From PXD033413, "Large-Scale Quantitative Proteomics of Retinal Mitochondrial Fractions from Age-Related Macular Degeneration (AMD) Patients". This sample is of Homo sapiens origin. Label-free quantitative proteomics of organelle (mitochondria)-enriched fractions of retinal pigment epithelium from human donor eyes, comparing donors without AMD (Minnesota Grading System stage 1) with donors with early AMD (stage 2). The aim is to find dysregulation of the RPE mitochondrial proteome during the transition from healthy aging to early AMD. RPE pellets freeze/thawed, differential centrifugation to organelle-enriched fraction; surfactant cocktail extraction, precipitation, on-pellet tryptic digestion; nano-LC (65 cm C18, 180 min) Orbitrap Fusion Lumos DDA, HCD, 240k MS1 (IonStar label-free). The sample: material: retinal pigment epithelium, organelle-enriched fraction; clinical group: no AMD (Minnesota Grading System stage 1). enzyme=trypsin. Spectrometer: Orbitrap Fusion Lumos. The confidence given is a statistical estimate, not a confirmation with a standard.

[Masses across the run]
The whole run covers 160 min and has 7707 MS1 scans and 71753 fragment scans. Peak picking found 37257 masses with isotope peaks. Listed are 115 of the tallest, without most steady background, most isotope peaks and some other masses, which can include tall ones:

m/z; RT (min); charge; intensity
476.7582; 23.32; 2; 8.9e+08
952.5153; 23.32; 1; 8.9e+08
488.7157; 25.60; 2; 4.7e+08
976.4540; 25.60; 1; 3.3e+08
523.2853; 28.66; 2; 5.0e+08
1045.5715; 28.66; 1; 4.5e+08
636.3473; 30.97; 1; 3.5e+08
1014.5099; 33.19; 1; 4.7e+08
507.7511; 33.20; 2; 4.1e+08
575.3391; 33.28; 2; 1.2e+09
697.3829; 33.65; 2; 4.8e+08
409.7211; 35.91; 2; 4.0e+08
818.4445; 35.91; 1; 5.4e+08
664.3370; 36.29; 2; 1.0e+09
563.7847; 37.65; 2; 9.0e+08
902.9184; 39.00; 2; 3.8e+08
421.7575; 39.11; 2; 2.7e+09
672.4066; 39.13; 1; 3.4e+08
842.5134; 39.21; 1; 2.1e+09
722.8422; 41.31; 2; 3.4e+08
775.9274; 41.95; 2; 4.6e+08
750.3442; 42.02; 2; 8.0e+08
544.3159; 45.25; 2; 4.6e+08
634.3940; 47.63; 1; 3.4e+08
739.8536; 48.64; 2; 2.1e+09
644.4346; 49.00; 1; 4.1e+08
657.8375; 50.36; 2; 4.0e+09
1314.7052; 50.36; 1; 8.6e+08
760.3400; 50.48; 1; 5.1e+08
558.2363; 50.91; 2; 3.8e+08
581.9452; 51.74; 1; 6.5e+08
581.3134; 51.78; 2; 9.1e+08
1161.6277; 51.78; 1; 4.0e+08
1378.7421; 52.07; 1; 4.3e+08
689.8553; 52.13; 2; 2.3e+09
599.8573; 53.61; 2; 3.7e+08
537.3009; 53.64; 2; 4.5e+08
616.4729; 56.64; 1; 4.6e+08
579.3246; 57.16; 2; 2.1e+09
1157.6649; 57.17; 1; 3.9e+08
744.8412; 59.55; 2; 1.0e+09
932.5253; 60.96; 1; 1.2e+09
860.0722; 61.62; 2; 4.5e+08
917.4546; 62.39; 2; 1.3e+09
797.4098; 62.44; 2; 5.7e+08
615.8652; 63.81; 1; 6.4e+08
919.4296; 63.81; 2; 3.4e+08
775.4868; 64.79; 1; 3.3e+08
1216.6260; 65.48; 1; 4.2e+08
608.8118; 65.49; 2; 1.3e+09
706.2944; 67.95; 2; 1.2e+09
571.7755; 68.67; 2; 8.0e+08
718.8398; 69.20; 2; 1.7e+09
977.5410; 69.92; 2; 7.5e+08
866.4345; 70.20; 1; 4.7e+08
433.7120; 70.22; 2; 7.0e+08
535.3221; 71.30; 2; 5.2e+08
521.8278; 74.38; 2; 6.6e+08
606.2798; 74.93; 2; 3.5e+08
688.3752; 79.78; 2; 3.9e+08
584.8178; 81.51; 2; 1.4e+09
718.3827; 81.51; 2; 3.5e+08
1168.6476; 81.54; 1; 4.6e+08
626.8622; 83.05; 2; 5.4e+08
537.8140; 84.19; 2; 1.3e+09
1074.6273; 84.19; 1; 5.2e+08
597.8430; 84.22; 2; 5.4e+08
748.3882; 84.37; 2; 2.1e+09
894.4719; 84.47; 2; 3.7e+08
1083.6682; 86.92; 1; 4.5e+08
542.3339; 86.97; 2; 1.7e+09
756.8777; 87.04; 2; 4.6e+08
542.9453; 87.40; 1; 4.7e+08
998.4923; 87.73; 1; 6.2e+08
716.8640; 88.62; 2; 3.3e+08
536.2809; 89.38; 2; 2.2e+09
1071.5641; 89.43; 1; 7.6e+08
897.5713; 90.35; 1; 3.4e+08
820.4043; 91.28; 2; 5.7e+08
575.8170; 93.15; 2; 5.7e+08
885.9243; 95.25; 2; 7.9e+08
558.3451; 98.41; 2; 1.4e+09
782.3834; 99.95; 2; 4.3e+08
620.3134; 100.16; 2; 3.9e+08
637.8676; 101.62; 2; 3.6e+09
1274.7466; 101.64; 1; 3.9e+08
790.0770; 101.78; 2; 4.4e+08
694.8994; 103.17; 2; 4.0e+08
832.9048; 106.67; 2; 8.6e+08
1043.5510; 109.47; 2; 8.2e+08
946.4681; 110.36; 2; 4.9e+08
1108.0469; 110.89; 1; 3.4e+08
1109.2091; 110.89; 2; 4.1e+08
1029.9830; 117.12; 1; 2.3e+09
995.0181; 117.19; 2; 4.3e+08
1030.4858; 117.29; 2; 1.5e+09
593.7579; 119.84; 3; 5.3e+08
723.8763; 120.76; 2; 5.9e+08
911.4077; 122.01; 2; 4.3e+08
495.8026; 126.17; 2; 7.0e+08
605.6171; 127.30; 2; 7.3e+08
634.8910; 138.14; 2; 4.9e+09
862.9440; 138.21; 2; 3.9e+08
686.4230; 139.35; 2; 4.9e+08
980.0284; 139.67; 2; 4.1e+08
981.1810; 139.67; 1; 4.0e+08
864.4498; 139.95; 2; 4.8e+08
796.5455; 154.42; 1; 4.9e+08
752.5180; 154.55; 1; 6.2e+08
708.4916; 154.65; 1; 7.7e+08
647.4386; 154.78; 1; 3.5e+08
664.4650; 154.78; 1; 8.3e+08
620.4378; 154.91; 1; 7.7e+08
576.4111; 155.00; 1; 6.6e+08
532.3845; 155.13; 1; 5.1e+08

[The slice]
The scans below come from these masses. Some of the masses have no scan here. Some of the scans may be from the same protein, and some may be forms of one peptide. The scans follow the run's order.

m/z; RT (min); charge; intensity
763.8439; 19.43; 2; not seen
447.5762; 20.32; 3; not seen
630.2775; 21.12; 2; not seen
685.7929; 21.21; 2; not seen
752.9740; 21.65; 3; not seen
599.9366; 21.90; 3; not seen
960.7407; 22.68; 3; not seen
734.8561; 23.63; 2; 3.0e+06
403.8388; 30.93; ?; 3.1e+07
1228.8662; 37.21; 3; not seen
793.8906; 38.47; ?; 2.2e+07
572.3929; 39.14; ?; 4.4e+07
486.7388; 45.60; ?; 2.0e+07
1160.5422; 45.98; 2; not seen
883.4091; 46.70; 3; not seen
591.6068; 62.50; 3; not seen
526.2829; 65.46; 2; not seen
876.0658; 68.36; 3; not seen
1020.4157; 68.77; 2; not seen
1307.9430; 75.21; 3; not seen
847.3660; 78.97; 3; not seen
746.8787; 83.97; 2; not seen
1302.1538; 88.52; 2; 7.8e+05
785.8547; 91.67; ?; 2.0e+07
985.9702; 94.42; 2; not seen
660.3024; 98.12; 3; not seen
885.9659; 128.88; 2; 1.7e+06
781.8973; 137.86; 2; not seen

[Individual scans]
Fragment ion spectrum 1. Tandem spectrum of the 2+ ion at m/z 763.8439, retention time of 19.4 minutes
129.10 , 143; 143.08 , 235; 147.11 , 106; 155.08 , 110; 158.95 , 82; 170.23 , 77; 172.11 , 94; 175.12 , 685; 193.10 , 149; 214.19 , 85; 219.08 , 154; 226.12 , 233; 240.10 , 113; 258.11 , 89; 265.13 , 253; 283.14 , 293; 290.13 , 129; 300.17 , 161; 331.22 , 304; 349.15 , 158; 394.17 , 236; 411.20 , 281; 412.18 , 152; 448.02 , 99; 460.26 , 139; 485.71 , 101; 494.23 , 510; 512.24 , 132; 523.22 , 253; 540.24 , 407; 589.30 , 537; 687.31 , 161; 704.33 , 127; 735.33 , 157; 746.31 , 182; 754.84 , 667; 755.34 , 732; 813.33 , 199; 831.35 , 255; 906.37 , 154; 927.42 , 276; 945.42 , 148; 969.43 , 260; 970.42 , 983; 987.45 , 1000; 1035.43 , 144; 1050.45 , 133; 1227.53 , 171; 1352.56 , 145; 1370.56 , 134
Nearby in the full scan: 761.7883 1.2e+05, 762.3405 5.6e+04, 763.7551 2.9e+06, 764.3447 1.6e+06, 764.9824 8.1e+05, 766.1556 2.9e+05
Peptide: GPQQEPGEDEERR - almost certain, 99%
Ions assigned:
y8	987.45
y8-NH3	970.42
parent-NH3^2+	755.34
y1	175.12
parent-H2O^2+	754.84
y4	589.30
y8^2+	494.23
b5	540.24
y2	331.22
b3	283.14
b4	411.20
y8-H2O	969.43
b3-H2O	265.13
b5-NH3	523.22
b4-NH3	394.17
internal-PQ	226.12
y10-NH3	1227.53
y5-NH3	687.31
y12^2+	735.33
internal-QEPG	412.18
b12	1352.56
y3	460.26
a5	512.24
y5	704.33
internal-QE-H2O	240.10
b2	155.08
y8-NH3^2+	485.71
internal-QE	258.11

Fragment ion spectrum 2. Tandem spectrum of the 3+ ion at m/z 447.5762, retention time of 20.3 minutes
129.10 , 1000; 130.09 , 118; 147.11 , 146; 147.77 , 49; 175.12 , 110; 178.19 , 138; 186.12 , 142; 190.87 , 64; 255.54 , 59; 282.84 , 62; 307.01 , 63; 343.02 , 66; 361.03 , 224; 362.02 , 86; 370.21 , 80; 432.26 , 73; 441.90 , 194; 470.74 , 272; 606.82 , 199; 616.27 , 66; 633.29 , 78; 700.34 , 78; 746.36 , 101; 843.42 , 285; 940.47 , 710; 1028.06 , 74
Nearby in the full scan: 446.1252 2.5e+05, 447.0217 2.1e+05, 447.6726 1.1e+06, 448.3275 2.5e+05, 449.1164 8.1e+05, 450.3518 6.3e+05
Peptide: KSGKPPLQN(+0.98)NEK - about even, 50%; or KSGKPPLQNN(+0.98)EK - less likely, 35%; or KSGKPPLQ(+0.98)NNEK - less likely, 15%
Ions assigned, assuming the first:
y1-H2O	129.10
y8	940.47
y7	843.42
y8^2+	470.74
y11^2+	606.82
parent-NH3^3+	441.90
y1	147.11
internal-GK	186.12
y1-NH3	130.09
y6	746.36
y5	633.29

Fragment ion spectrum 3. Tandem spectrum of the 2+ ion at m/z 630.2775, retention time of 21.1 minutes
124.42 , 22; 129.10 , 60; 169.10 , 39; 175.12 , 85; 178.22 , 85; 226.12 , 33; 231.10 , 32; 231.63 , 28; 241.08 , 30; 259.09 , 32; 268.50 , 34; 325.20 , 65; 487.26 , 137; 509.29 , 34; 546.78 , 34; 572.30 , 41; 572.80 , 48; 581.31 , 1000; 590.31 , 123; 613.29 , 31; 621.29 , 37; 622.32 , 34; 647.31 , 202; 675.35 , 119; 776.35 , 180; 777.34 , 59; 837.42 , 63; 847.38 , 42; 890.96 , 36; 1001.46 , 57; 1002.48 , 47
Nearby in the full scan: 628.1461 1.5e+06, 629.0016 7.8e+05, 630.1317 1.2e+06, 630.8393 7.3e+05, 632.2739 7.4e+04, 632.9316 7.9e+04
Peptide: EEGPAEGSGEAAR - highly likely, 90%
Ions assigned:
y7	647.31
y8	776.35
y1	175.12
y11	1001.46
y9	847.38
internal-GPA	226.12
a2	231.10
b2	259.09
b2-H2O	241.08

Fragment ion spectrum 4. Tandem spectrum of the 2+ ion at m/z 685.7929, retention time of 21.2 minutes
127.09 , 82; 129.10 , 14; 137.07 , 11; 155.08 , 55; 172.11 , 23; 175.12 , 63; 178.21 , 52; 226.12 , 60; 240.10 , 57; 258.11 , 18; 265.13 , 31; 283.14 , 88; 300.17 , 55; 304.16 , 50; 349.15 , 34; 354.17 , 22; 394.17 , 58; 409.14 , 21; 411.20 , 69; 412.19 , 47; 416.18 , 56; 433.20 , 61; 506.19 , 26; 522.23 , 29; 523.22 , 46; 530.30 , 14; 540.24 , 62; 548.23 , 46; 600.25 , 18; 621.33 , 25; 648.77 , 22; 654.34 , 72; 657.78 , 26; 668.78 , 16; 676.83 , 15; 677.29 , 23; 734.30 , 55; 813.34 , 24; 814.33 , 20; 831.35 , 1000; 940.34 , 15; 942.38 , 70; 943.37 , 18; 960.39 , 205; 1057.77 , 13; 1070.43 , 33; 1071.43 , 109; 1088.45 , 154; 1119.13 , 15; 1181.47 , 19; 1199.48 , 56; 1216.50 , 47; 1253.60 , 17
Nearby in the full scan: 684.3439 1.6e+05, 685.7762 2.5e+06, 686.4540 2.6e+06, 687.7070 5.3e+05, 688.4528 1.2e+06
Relative to scan 1, this peptide measures about 156.10 Da lighter. Recurring here: scan 1's b2, b3, b4, b5 and y1. Moved by the same mass, divided by the ion's charge: that scan's y3 to 304.16 (y2 here), y4 to 433.20 (y3 here), y5 to 548.23 (y4 here), y8 to 831.35 (y7 here), y8^2+ to 416.18 (y7^2+ here).
Peptide: GPQQEPGEDEER - almost certain, 99%
Ions assigned:
y7	831.35
y8	960.39
y9	1088.45
y9-NH3	1071.43
b3	283.14
a2	127.09
y8-H2O	942.38
b4	411.20
y1	175.12
b5	540.24
y3	433.20
internal-PQ	226.12
b4-NH3	394.17
internal-QE-H2O	240.10
y10-NH3	1199.48
y7^2+	416.18
b2	155.08
y6	734.30
y2	304.16
y10	1216.50
b5-NH3	523.22
y4	548.23
b3-H2O	265.13
b5-H2O	522.23
y7-H2O	813.34
y11-NH3^2+	648.77
y7-NH3	814.33
internal-QE	258.11
y10-NH3^2+	600.25
y8-NH3	943.37
b2-H2O	137.07

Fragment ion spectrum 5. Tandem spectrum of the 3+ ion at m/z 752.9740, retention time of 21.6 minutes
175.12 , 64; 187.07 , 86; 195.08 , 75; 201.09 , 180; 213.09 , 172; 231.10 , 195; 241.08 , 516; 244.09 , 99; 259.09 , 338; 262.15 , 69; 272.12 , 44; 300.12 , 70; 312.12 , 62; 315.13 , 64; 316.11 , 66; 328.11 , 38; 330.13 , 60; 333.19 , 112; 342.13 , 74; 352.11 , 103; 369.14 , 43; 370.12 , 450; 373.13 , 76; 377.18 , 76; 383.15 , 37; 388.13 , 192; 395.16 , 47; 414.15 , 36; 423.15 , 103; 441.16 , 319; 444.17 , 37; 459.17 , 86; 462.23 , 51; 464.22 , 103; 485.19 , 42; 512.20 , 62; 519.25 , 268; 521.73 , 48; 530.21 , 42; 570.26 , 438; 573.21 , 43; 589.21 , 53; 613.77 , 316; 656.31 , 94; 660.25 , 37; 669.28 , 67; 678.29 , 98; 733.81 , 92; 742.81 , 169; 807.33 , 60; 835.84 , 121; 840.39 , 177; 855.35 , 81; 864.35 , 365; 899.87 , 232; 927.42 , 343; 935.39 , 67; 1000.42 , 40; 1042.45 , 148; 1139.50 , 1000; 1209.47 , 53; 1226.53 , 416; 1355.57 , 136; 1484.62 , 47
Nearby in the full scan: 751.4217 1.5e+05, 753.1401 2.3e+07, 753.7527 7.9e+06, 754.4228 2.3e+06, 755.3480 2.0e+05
Peptide: EEEAAGGEEESPDSSPHGEASR - almost certain, 99%
Ions assigned:
y11	1139.50
b2-H2O	241.08
b3-H2O	370.12
y11^2+	570.26
y12	1226.53
y17^2+	864.35
y9	927.42
b2	259.09
b4-H2O	441.16
y12^2+	613.77
y5	519.25
y18^2+	899.87
a2	231.10
b3	388.13
internal-EA	201.09
y8	840.39
internal-PD	213.09
y14^2+	742.81
y10	1042.45
y13	1355.57
y16^2+	835.84
y3	333.19
y9^2+	464.22
internal-GGE	244.09
y13^2+	678.29
y6	656.31
y14-H2O^2+	733.81
b4	459.17
internal-GE	187.07
y17-H2O^2+	855.35
y7^2+	377.18
internal-GGEE	373.13
internal-SPD	300.12
y2	262.15
y13-H2O^2+	669.28
y19^2+	935.39
internal-GEE	316.11
internal-AGGE	315.13
y1	175.12
b5-H2O	512.20
internal-EEA-H2O	312.12
internal-EEA	330.13
y15^2+	807.33
y4	462.23
y10^2+	521.73
y14	1484.62
internal-EAA	272.12
b5	530.21

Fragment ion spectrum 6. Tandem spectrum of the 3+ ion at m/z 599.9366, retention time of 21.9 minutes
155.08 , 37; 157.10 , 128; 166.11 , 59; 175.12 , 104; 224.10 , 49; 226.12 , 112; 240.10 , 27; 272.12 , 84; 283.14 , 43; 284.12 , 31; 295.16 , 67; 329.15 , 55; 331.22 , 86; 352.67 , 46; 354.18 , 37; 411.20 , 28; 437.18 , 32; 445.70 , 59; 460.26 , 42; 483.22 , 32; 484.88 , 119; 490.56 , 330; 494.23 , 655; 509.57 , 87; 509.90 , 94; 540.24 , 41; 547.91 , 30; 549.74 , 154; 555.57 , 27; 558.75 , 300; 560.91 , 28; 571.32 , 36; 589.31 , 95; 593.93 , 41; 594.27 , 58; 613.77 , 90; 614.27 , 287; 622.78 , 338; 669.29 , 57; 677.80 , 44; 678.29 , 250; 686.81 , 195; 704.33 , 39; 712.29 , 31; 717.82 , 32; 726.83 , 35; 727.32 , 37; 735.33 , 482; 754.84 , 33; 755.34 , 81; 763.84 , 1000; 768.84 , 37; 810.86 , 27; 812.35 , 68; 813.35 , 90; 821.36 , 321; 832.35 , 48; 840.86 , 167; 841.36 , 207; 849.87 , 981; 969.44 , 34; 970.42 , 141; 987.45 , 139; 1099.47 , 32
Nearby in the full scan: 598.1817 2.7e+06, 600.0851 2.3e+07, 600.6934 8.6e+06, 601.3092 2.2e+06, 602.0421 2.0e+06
Against scan 1, this peptide measures about 271.11 Da heavier. Recurring here: that scan's y1, y2, y3, y4, y5, y8, y8^2+ and y12^2+.
Peptide: VGDGPQQEPGEDEERR - almost certain, 99%
Ions assigned:
y13^2+	763.84
y15^2+	849.87
y8^2+	494.23
y12^2+	735.33
y10^2+	622.78
y14^2+	821.36
y9^2+	558.75
y10-NH3^2+	614.27
y11-NH3^2+	678.29
y15-NH3^2+	841.36
y11^2+	686.81
y15-H2O^2+	840.86
y9-H2O^2+	549.74
y8-NH3	970.42
y8	987.45
b2	157.10
internal-PQ	226.12
y1	175.12
y4	589.31
y13^3+ isotope	509.90
y10-H2O^2+	613.77
y13^3+	509.57
y2	331.22
b3	272.12
y13-NH3^2+	755.34
b15^2+	812.35
y4^2+	295.16
y7^2+	445.70
y2^2+	166.11
parent-H2O^3+ isotope	594.27
b4	329.15
y5^2+	352.67
y11-H2O^2+	677.80
internal-GPQ	283.14
y3	460.26
parent-H2O^3+	593.93
y5	704.33
internal-GP	155.08
internal-PQQ	354.18
y12-NH3^2+	726.83
y8-H2O	969.44
y13-H2O^2+	754.84
y9-NH3	1099.47
internal-PQQE	483.22
internal-EPG	284.12
y14^3+	547.91
internal-GPQQ	411.20

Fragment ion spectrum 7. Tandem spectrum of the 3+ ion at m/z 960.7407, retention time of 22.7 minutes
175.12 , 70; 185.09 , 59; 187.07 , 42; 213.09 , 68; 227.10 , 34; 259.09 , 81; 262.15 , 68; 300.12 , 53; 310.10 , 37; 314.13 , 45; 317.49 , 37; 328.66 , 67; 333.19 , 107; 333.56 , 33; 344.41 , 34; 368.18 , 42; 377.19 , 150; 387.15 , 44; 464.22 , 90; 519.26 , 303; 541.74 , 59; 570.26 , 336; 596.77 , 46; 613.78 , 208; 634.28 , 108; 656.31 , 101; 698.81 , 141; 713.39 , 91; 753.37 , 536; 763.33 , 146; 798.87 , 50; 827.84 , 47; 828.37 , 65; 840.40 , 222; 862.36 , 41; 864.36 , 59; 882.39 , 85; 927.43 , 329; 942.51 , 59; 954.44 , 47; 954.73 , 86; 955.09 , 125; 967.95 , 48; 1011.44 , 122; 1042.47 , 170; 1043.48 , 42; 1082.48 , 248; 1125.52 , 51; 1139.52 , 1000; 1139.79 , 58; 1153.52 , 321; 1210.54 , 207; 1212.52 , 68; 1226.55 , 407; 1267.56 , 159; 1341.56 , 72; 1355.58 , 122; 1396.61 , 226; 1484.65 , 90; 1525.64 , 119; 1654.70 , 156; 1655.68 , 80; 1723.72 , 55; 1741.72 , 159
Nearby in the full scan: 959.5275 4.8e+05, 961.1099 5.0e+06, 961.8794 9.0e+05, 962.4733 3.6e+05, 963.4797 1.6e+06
Relative to scan 5, the neutral mass is about 623.30 Da heavier. The peaks in common include scan 5's y10, y11, y11^2+, y12, y12^2+, y13, y14 and y17^2+. Moved by the same mass: scan 5's b2 to 882.39 (b8 here), b3 to 1011.44 (b9 here), b4 to 1082.48 (b10 here), b5 to 1153.52 (b11 here).
Peptide: SPEGPREEEAAGGEEESPDSSPHGEASR - almost certain, 99%
Ions assigned:
y11	1139.52
y7	753.37
y12	1226.55
y11^2+	570.26
y9	927.43
b11	1153.52
y5	519.26
b10	1082.48
b14	1396.61
y8	840.40
y12^2+	613.78
b12	1210.54
y10	1042.47
b13	1267.56
b17	1741.72
b16	1654.70
b7^2+	377.19
b15^2+	763.33
b14^2+	698.81
parent-NH3^3+	955.09
b9	1011.44
y13	1355.58
b15	1525.64
b13^2+	634.28
y3	333.19
y6	656.31
y9^2+	464.22
y14	1484.65
parent-H2O^3+	954.73
b8	882.39
internal-EE	259.09
y1	175.12
y2	262.15
internal-PD	213.09
y6^2+	328.66
b10^2+	541.74
y17^2+	864.36
b2	185.09
b17-H2O	1723.72
internal-SPD	300.12
a11	1125.52
b16^2+	827.84
b12-H2O^2+	596.77
b3	314.13
internal-SPDS	387.15
y7-H2O^2+	368.18
internal-EG	187.07
b17-H2O^2+	862.36
internal-PE	227.10

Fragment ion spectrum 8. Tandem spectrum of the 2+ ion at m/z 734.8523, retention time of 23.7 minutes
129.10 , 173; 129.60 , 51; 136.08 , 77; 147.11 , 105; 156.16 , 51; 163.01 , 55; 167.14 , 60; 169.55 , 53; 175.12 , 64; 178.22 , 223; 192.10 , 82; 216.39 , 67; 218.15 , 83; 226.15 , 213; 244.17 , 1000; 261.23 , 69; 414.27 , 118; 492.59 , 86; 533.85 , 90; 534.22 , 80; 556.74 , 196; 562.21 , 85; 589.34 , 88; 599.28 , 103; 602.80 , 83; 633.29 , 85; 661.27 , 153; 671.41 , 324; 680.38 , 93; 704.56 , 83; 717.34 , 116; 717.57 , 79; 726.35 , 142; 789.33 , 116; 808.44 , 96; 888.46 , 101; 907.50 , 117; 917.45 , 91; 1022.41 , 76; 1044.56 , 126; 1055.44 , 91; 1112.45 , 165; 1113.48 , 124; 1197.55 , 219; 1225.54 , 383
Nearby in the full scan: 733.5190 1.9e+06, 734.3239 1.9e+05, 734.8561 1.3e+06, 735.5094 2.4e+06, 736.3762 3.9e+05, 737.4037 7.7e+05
Peptide: YTC(+57.02)HVQHEGLPK - almost certain, 99%
Ions assigned:
y2	244.17
b10	1225.54
a10	1197.55
y2-H2O	226.15
b9^2+	556.74
y1-H2O	129.10
b9	1112.45
b5	661.27
parent-NH3^2+	726.35
y9	1044.56
y4	414.27
y8	907.50
b6	789.33
y1	147.11
y7	808.44
y6	680.38
b8	1055.44
b4	562.21
y10^2+	602.80
imm Y	136.08

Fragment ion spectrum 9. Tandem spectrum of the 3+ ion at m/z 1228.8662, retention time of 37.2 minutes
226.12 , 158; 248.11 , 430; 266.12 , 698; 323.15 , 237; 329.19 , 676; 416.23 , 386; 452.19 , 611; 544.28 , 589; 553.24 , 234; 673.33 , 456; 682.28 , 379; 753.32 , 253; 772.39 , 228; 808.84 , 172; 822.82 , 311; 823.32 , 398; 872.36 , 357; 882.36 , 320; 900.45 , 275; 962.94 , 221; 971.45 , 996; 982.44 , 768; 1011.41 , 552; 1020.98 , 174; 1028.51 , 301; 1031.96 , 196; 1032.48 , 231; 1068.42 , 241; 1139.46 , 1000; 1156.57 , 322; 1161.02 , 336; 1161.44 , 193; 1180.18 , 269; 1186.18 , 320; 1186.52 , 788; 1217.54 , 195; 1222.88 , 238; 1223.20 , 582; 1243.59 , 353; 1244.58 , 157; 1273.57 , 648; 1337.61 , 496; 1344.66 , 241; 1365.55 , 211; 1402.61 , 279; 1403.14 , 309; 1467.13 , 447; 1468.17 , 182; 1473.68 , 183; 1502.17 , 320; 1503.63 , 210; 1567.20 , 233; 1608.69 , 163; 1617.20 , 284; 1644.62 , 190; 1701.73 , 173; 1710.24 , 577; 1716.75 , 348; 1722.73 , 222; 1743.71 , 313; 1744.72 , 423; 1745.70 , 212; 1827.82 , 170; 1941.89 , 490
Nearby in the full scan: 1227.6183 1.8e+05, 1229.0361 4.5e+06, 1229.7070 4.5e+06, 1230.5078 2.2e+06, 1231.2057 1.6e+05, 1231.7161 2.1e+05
Peptide: GAHGETEAEEGAPEGAEVPQGGEETSGAQQVEGASPGR + a sodium ion in place of a proton (+21.982 Da) (site open) - highly likely, 90%
Ions assigned:
b12	1139.46
y20^2+	971.45
y36^3+ isotope	1186.52
b3	266.12
y3	329.19
y26^2+	1273.57
b5	452.19
y6	544.28
parent-NH3^3+	1223.20
y35^2+	1710.24
b10	1011.41
y28^2+	1337.61
y20	1941.89
y7	673.33
b3-H2O	248.11
b18 isotope	1744.72
b17^2+ isotope	823.32
y4	416.23
b7	682.28
b18^2+	872.36
y13	1243.59
y12	1156.57
b9	882.36
y31^2+	1502.17
y36^3+	1186.18
b18	1743.71
b17^2+	822.82
y10	1028.51
y33^2+	1617.20
y9	900.45
b8	753.32
b11	1068.42
y14	1344.66
parent-H2O^3+	1222.88
b4	323.15
b6	553.24
y8	772.39
y20-NH3^2+	962.94
b14	1365.55
b17	1644.62
y15	1473.68
y21^2+	1020.98
y35-NH3^2+	1701.73
y19-NH3	1827.82
y33-NH3^2+	1608.69
internal-PQ	226.12

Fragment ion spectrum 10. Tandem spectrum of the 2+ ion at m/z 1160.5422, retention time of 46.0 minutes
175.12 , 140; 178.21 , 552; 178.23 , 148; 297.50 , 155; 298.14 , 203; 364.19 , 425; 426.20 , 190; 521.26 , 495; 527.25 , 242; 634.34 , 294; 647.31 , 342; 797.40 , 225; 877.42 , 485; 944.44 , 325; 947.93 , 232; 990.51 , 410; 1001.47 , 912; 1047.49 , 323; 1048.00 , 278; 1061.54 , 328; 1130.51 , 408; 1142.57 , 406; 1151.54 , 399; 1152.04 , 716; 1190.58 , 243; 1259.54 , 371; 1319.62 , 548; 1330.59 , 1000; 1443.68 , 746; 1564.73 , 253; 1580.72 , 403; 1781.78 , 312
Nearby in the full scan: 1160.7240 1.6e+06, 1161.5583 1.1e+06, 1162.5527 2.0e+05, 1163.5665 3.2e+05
Against scan 3, the neutral mass is about 1060.53 Da heavier. The peaks in common include scan 3's y1, y7 and y11. Moved by the same mass: that scan's b2 to 1319.62 (b12 here).
Peptide: PEAQLSNHLAEEGPAEGSGEAAR - almost certain, 99%
Ions assigned:
y14	1330.59
y11	1001.47
y15	1443.68
parent-NH3^2+	1152.04
b12	1319.62
b8	877.42
b9	990.51
y12	1130.51
y16	1580.72
parent-H2O^2+	1151.54
y13	1259.54
y7	647.31
b10	1061.54
y10	944.44
y21^2+	1047.49
y18	1781.78
b11	1190.58
y19^2+	947.93
b3	298.14
b4	426.20
y1	175.12

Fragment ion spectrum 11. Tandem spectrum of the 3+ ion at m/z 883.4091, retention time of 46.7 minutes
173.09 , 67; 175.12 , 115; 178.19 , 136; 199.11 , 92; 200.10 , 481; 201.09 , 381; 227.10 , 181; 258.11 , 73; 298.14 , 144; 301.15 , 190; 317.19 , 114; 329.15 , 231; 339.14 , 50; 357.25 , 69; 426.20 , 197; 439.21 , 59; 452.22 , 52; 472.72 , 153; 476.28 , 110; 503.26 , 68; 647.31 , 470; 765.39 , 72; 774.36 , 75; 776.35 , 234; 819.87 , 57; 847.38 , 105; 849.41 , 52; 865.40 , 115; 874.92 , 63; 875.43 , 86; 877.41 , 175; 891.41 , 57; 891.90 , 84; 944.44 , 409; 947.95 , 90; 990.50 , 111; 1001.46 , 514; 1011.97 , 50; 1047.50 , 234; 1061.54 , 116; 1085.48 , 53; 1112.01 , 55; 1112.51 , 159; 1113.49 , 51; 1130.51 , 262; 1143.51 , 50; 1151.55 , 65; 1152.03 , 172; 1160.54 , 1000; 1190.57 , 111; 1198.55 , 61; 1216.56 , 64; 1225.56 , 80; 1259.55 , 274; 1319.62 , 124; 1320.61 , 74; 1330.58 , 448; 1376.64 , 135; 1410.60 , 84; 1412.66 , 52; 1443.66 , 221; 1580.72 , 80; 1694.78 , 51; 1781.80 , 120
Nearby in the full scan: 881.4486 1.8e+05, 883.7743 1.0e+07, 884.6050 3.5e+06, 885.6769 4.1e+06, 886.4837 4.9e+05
Compared with scan 10, this peptide measures about 328.14 Da heavier. The peaks in common include scan 10's y12, y13, y14, y15, y16, y18, y19^2+ and y21^2+.
Peptide: GAAEPEAQLSNHLAEEGPAEGSGEAAR - almost certain, 99%
Ions assigned:
y23^2+	1160.54
y11	1001.46
b3	200.10
y7	647.31
y14	1330.58
y10	944.44
internal-AE	201.09
y13	1259.55
y12	1130.51
y8	776.35
y21^2+	1047.50
b4	329.15
y15	1443.66
b5	426.20
a4	301.15
internal-EP	227.10
parent-H2O^3+	877.41
y23-NH3^2+	1152.03
y12-H2O	1112.51
y10^2+	472.72
internal-AEP	298.14
y18	1781.80
y1	175.12
y3	317.19
y9	847.38
internal-EP-CO	199.11
y19^2+	947.95
y16	1580.72
internal-AEG	258.11
y5	503.26
internal-AE-CO	173.09
y24-NH3^2+	1216.56
y18^2+	891.41
y22^2+	1112.01
b9-H2O	849.41
internal-LSNH	452.22
y12-NH3	1113.49
y17	1694.78
internal-SNH	339.14
y20^2+	1011.97

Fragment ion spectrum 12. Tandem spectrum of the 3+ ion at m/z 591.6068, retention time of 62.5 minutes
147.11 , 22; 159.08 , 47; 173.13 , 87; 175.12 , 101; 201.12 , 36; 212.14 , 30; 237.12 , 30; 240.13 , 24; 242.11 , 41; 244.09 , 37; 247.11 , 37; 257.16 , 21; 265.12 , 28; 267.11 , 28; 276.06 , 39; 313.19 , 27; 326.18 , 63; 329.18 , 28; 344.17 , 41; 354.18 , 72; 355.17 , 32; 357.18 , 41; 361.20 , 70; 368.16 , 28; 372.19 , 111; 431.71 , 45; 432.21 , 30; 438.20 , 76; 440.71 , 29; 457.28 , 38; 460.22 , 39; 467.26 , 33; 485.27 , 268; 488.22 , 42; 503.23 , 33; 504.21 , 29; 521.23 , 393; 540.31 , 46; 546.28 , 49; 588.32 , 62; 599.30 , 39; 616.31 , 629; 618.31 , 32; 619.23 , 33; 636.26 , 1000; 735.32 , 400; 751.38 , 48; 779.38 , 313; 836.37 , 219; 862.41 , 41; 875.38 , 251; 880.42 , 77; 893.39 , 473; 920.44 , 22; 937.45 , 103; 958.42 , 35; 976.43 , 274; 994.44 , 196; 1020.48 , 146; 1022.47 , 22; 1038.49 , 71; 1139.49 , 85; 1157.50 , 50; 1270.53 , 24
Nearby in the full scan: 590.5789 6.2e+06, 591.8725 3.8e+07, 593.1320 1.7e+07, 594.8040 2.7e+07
Peptide: KGADIMYTGTVDC(+57.02)WR - almost certain, 99%
Ions assigned:
y4	636.26
b6	616.31
y7	893.39
y5	735.32
y3	521.23
b7	779.38
y8-H2O	976.43
b5	485.27
y7-H2O	875.38
y6	836.37
y8	994.44
b10-H2O	1020.48
b4	372.19
b9	937.45
y1	175.12
internal-TV-CO	173.13
y9-H2O	1139.49
b8	880.42
y7-H2O^2+	438.20
b4-H2O	354.18
b10	1038.49
y2	361.20
a6	588.32
y9	1157.50
a7	751.38
internal-TG	159.08
b8-H2O^2+	431.71
y2-NH3	344.17
internal-GADI	357.18
b8-H2O	862.41
internal-DC(+57.02)	276.06
b9-H2O^2+	460.22
a5	457.28
internal-GAD	244.09
internal-YT-H2O	247.11
internal-TV	201.12
b5-H2O	467.26
y4-NH3	619.23
b4-NH3	355.17
b8-NH3^2+	432.21
internal-YT-CO	237.12
b8^2+	440.71
y5^2+	368.16
internal-YT	265.12
b3-NH3	240.13
y10-H2O	1270.53
b3	257.16

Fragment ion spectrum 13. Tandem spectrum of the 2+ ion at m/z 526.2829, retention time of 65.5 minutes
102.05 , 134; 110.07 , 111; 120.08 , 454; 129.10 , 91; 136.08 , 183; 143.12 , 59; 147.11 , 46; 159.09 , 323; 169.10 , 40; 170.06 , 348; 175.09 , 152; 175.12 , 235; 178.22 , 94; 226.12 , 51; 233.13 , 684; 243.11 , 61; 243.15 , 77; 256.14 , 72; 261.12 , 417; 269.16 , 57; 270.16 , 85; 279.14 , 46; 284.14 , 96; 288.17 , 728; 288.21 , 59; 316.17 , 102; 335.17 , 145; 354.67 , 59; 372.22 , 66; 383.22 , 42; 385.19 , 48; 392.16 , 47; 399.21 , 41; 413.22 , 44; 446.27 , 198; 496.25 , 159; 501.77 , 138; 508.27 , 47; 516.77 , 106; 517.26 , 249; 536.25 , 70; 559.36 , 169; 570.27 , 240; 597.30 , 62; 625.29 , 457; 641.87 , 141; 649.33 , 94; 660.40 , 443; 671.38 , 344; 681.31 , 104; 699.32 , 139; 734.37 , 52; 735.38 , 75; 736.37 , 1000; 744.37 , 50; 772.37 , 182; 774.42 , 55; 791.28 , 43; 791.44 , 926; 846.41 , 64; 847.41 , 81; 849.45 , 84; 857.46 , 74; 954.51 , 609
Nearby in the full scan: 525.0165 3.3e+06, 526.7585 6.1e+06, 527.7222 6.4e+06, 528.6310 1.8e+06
Peptide: PYMTLGTLR - almost certain, 99%
Ions assigned:
y7	791.44
a2	233.13
y8	954.51
y6	660.40
b2	261.12
y1	175.12
y4	446.27
imm Y	136.08
y5	559.36
y3-NH3	372.22
y2	288.21
y7-NH3	774.42
b3	392.16

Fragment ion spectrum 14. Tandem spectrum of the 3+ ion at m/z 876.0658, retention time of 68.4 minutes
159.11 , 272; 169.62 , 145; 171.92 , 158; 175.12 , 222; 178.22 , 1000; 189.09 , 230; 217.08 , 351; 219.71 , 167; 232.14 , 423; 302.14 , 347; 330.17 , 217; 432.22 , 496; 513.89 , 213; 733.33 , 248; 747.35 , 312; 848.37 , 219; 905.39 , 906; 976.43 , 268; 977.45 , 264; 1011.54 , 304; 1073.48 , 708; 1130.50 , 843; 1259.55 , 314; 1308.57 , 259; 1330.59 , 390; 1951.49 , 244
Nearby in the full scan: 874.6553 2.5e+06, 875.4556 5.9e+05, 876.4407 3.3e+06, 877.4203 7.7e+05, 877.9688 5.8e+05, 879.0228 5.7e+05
Peptide: SVDAEGPLGDNIQAEGPAGDSVDAEGR - highly likely, 90%
Ions assigned:
y9	905.39
y12	1130.50
y11	1073.48
y4	432.22
y2	232.14
y14	1330.59
b3	302.14
y13	1259.55
a2	159.11
y10	976.43
y20-NH3^2+	977.45
y1	175.12
y8	848.37

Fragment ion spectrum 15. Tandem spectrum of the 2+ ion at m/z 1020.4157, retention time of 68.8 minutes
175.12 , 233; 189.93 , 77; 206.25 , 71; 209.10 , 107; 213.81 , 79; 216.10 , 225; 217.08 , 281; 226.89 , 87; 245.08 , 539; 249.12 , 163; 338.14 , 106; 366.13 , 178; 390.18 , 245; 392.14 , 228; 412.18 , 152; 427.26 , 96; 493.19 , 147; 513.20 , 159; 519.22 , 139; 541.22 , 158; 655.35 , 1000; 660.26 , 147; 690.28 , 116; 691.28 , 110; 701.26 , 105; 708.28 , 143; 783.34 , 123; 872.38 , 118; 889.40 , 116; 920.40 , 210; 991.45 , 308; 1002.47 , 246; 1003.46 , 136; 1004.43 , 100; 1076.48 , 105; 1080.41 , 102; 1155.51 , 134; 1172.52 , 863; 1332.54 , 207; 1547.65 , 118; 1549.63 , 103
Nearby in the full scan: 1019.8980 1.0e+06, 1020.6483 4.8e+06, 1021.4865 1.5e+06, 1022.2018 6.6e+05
Peptide: DEFTNTC(+57.02)PADQEIEHAY - almost certain, 99%
Ions assigned:
y10	1172.52
b2	245.08
a2	217.08
y3	390.18
b3	392.14
internal-TN	216.10
y11	1332.54
internal-FT	249.12
internal-PADQE	541.22
b4	493.19
b6	708.28
y4	519.22
y13	1547.65
y7-NH3	872.38
y7	889.40
internal-HA	209.10
internal-EHA	338.14
y8	1004.43

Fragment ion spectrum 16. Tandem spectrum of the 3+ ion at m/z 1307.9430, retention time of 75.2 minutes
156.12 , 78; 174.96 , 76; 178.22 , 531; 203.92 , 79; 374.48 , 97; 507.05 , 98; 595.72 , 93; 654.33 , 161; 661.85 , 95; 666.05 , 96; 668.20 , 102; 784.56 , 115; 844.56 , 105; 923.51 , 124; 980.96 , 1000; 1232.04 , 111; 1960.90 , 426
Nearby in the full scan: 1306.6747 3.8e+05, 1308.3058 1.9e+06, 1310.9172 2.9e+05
Peptide: DGQETAWASGEVEYDPRSFQSSQGWTAGHRAAGGIGR - less likely, 15%; or DGYAVRAADGPGDRFIIGESQAGEQPTQTVM(+15.99)PGQVMR at M+1 - less likely, 5%; or DGYAVRAADGPGDRFIIGESQAGEQPTQTVMP(+15.99)GQVMR at M+1 - less likely, 5%; or DGYAVRAADGP(+15.99)GDRFIIGESQAGEQPTQTVMPGQVMR at M+1 - less likely, 5%
Ions assigned, assuming the first: nothing assigned

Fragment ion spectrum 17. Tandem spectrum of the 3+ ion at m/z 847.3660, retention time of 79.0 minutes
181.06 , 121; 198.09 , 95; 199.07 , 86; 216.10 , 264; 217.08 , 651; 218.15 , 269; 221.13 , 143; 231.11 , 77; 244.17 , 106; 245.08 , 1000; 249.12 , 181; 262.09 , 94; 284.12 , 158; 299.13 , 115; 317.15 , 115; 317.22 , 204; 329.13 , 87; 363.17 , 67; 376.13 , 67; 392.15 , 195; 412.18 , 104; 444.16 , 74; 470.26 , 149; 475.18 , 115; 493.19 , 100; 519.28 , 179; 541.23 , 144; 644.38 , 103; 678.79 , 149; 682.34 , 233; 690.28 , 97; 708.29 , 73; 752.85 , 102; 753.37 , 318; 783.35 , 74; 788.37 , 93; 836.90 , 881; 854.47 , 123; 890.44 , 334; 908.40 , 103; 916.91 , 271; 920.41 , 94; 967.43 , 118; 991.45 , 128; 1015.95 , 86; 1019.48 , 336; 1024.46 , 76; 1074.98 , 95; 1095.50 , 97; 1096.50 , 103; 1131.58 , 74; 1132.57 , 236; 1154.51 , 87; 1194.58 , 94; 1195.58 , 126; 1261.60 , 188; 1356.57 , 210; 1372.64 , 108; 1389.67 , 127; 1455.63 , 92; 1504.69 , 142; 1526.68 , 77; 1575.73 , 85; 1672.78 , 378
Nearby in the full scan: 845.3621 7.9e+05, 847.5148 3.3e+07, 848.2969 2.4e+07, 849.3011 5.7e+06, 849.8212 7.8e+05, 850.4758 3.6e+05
Relative to scan 15, the neutral mass is about 500.26 Da heavier. Shared peaks include that scan's b2, b3 and b4. Moved by the same mass: that scan's y3 to 890.44 (y8 here), y4 to 1019.48 (y9 here), y7 to 1389.67 (y12 here), y8 to 1504.69 (y13 here), y10 to 1672.78 (y15 here).
Peptide: DEFTNTC(+57.02)PADQEIEHAYSDVAK - almost certain, 99%
Ions assigned:
b2	245.08
y15^2+	836.90
a2	217.08
y15	1672.78
y9	1019.48
y8	890.44
y7	753.37
y16^2+	916.91
y2	218.15
internal-TN	216.10
y10	1132.57
y6	682.34
y3	317.22
b3	392.15
y11	1261.60
internal-FT	249.12
y5	519.28
internal-PAD	284.12
internal-PADQE	541.23
internal-FT-CO	221.13
y13	1504.69
y12	1389.67
y17^2+	967.43
b4-H2O	475.18
internal-TNT	317.15
internal-TNT-H2O	299.13
y12-NH3	1372.64
internal-PADQ	412.18
y16-NH3^2+	908.40
y13^2+	752.85
b4	493.19
b6-H2O	690.28
internal-TN-H2O	198.09
y19^2+	1074.98
internal-TC(+57.02)	262.09
y14^2+	788.37
internal-C(+57.02)PA	329.13
y18-NH3^2+	1015.95
y14	1575.73
internal-FT-H2O	231.11
y18^2+	1024.46
internal-C(+57.02)PAD	444.16
internal-FTN	363.17
internal-NTC(+57.02)	376.13

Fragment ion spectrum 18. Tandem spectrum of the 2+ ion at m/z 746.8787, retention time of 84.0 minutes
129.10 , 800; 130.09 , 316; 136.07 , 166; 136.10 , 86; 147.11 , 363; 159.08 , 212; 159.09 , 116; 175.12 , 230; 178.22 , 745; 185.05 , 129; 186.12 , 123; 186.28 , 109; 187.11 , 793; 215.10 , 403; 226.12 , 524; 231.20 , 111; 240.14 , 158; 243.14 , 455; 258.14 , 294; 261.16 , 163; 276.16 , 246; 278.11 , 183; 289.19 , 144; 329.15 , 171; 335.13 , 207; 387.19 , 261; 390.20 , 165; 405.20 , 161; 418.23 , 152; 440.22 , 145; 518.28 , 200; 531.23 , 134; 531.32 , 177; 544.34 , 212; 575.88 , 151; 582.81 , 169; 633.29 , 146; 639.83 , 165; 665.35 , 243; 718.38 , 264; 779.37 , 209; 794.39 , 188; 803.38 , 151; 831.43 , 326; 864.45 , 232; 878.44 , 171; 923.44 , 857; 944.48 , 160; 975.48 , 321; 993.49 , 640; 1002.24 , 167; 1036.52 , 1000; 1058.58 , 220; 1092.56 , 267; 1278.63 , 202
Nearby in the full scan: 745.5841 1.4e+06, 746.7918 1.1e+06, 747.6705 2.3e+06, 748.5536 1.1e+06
Peptide: DVNKIEEFLEEK - almost certain, 99%
Ions assigned:
y8	1036.52
y7	923.44
y1-H2O	129.10
a2	187.11
internal-NK	243.14
b2	215.10
y1	147.11
b8	975.48
y1-NH3	130.09
y2-H2O	258.14
y3-H2O	387.19
y2	276.16
y5	665.35
y10	1278.63
y4	518.28
y6	794.39
b3	329.15
y9^2+	582.81
internal-EFL	390.20
y10^2+	639.83
internal-FL	261.16
y3	405.20
b4-NH3	440.22

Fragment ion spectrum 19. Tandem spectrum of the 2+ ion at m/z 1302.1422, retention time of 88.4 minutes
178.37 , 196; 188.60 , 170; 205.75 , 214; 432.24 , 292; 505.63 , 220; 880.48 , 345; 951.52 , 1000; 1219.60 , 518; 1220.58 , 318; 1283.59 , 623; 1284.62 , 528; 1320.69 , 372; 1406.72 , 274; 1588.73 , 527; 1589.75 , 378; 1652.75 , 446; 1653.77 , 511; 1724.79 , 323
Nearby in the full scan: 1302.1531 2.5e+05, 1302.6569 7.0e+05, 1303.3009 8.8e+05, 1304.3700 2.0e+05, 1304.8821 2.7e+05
Peptide: KPADLQNLAPGTNPPFM(+15.99)TFDGEVK - about even, 60%
Ions assigned:
b9	951.52
y11	1283.59
y11-CH4SO	1219.60
y15	1652.75
b13	1320.69
b8	880.48
b23-NH3^2+	1220.58
y4	432.24

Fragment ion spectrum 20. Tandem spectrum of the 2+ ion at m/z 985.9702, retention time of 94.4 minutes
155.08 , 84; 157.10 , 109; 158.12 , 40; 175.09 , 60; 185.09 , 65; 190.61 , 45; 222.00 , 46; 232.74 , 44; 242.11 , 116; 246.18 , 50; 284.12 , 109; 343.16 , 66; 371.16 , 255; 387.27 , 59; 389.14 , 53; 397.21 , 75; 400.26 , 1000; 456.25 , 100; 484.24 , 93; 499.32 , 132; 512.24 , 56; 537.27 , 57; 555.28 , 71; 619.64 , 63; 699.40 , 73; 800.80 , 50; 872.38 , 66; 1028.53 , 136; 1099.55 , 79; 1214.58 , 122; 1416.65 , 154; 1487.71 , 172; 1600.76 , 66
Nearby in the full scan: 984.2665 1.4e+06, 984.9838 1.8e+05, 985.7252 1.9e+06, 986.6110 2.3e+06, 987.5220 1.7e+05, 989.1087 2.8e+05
Peptide: SPGELAW(+15.99)DAAEEAEVPGVK - highly likely, 90%
Ions assigned:
y4	400.26
b4	371.16
y14	1487.71
y13	1416.65
y10	1028.53
y5	499.32
y12	1214.58
b3	242.11
a2	157.10
internal-PGE	284.12
a5	456.25
b5	484.24
internal-PG	155.08
y11	1099.55
internal-PGEL	397.21
y7	699.40
b6	555.28
b8	872.38
y15	1600.76
a4	343.16
b2	185.09
b6-H2O	537.27
internal-AW(+15.99)D	389.14
y2	246.18

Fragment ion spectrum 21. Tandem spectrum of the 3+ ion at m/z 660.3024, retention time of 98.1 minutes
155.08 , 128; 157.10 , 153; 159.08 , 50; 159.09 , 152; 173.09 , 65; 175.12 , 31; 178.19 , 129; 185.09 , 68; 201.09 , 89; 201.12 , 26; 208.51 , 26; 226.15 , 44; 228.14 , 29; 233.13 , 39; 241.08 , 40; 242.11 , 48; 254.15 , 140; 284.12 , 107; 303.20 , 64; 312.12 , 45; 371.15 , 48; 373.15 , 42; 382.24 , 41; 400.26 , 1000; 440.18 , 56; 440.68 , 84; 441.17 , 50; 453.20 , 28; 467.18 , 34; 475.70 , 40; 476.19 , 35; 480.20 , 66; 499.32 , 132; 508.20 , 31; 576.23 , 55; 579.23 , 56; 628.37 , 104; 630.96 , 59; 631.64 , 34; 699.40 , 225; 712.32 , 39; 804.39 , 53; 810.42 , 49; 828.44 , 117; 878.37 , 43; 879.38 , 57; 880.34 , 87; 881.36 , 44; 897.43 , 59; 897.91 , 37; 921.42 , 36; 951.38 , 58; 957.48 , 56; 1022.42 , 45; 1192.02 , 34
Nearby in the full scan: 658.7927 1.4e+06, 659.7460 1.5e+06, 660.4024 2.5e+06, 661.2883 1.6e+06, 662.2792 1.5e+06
Relative to scan 20, this peptide measures about 7.96 Da heavier. The peaks in common include scan 20's b2, b3, y4, y5 and y7. Moved by the same mass: that scan's b8 to 880.34.
Peptide: SPGELAWDAAEEAEVPGVK + an aluminium ion in place of three protons (+23.958 Da) (site open) - highly likely, 90%
Ions assigned:
y4	400.26
y7	699.40
a2	157.10
imm W	159.09
internal-VPG	254.15
y5	499.32
internal-PG	155.08
y8	828.44
y6	628.37
internal-AE	201.09
b8	880.34
b2	185.09
internal-AE-CO	173.09
y3	303.20
b9	951.38
y9	957.48
b6	579.23
b3	242.11
b10	1022.42
internal-AWD	373.15
y4-H2O	382.24
y17^2+	897.91

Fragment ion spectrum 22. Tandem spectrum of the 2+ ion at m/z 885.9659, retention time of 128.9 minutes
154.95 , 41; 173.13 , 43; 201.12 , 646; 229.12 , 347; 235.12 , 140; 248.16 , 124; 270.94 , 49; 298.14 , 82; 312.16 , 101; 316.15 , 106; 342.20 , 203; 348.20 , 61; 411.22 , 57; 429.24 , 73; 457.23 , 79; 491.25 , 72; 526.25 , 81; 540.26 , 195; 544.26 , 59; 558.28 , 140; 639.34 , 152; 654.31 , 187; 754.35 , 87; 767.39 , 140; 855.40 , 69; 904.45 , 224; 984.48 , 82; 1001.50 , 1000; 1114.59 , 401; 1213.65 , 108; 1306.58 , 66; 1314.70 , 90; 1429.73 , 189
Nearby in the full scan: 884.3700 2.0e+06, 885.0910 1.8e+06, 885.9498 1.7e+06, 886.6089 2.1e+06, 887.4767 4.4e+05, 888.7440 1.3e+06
Peptide: DLLDTVLPHLYNETK - almost certain, 99%
Ions assigned:
y8	1001.50
a2	201.12
y9	1114.59
b2	229.12
y7	904.45
b3	342.20
b5-H2O	540.26
y12	1429.73
y5	654.31
b6-H2O	639.34
internal-PH	235.12
b5	558.28
y6	767.39
y2	248.16
y10	1213.65
y11	1314.70
internal-PHLYNE	754.35
y8-NH3	984.48
b4	457.23
y4	491.25
internal-LPH	348.20

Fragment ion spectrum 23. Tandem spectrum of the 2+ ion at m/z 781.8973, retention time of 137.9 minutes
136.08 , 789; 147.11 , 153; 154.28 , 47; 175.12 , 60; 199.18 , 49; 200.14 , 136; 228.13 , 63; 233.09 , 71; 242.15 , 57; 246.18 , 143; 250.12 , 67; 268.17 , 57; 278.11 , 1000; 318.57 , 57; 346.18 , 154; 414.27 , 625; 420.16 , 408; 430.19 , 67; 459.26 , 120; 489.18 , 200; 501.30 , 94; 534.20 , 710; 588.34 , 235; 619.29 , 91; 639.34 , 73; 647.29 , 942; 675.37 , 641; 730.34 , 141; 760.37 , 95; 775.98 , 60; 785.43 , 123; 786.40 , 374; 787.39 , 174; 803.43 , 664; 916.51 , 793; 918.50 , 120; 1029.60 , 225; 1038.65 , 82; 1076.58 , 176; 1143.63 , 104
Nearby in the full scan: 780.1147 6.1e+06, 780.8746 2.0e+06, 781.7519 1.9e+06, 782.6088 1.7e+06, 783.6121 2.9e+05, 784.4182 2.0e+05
Peptide: C(+39.99)IYNLLQSSSPAVK - more likely than not, 70%
Ions assigned:
internal-YN	278.11
b5	647.29
y9	916.51
imm Y	136.08
b4	534.20
y8	803.43
y7	675.37
y4	414.27
b3	420.16
y8-NH3	786.40
y6	588.34
y10	1029.60
y1	147.11
y2	246.18
internal-NL-CO	200.14
y11	1143.63
b6	760.37
y5	501.30
a5	619.29
internal-YN-CO	250.12
internal-NL	228.13
internal-PAV	268.17
internal-LQ	242.15

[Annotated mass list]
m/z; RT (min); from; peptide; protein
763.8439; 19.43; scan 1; GPQQEPGEDEERR; CLIC6
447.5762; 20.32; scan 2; KSGKPPLQN(+0.98)NEK (site uncertain); ABCD3
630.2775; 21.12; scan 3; EEGPAEGSGEAAR; CLIC6
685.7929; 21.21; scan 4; GPQQEPGEDEER; CLIC6
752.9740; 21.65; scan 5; EEEAAGGEEESPDSSPHGEASR; CLIC6
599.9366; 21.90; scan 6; VGDGPQQEPGEDEERR; CLIC6
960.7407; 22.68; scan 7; SPEGPREEEAAGGEEESPDSSPHGEASR; CLIC6
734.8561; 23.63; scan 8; YTC(+57.02)HVQHEGLPK; HLA-A (or a close relative)
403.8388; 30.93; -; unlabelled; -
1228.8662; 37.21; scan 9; GAHGETEAEEGAPEGAEVPQGGEETSGAQQVEGASPGR, carrying a sodium ion in place of a proton (+21.982 Da) at an undetermined site; CLIC6
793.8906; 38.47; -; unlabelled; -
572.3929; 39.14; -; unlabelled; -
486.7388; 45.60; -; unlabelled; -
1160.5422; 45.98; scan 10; PEAQLSNHLAEEGPAEGSGEAAR; CLIC6
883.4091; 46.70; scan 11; GAAEPEAQLSNHLAEEGPAEGSGEAAR; CLIC6
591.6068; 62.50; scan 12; KGADIMYTGTVDC(+57.02)WR; SLC25A6 (or a close relative)
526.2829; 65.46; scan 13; PYMTLGTLR; ABCD3
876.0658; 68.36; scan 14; SVDAEGPLGDNIQAEGPAGDSVDAEGR; CLIC6
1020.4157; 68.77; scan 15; DEFTNTC(+57.02)PADQEIEHAY; CLIC6
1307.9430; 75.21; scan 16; DGQETAWASGEVEYDPRSFQSSQGWTAGHRAAGGIGR (only a guess); -
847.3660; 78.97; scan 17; DEFTNTC(+57.02)PADQEIEHAYSDVAK; CLIC6
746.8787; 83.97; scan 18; DVNKIEEFLEEK; CLIC6
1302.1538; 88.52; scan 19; KPADLQNLAPGTNPPFM(+15.99)TFDGEVK (uncertain); CLIC6, if the peptide is right
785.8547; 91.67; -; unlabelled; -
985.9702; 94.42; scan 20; SPGELAW(+15.99)DAAEEAEVPGVK; CLIC6
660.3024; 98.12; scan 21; SPGELAWDAAEEAEVPGVK and an aluminium ion in place of three protons (+23.958 Da), position not fixed by the fragments; CLIC6
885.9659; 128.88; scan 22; DLLDTVLPHLYNETK; CAND1
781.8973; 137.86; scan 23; C(+39.99)IYNLLQSSSPAVK (uncertain); COPB1, if the peptide is right

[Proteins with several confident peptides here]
- Scans 1, 3, 4, 5, 6, 7, 9, 10, 11, 14, 15, 17, 18, 20 and 21: 14 peptides of Chloride intracellular channel protein 6 (CLIC6, Q96NY7). These scans cover residues 78-115, 199-225, 322-340, 359-374, 377-431, 539-550 and 680-701 of its 704 residues. Scan 19 may belong here too.
- Scans 2 and 13: 2 peptides of ATP-binding cassette sub-family D member 3 (ABCD3, P28288). These scans cover residues 39-50 and 512-520 of its 659 residues.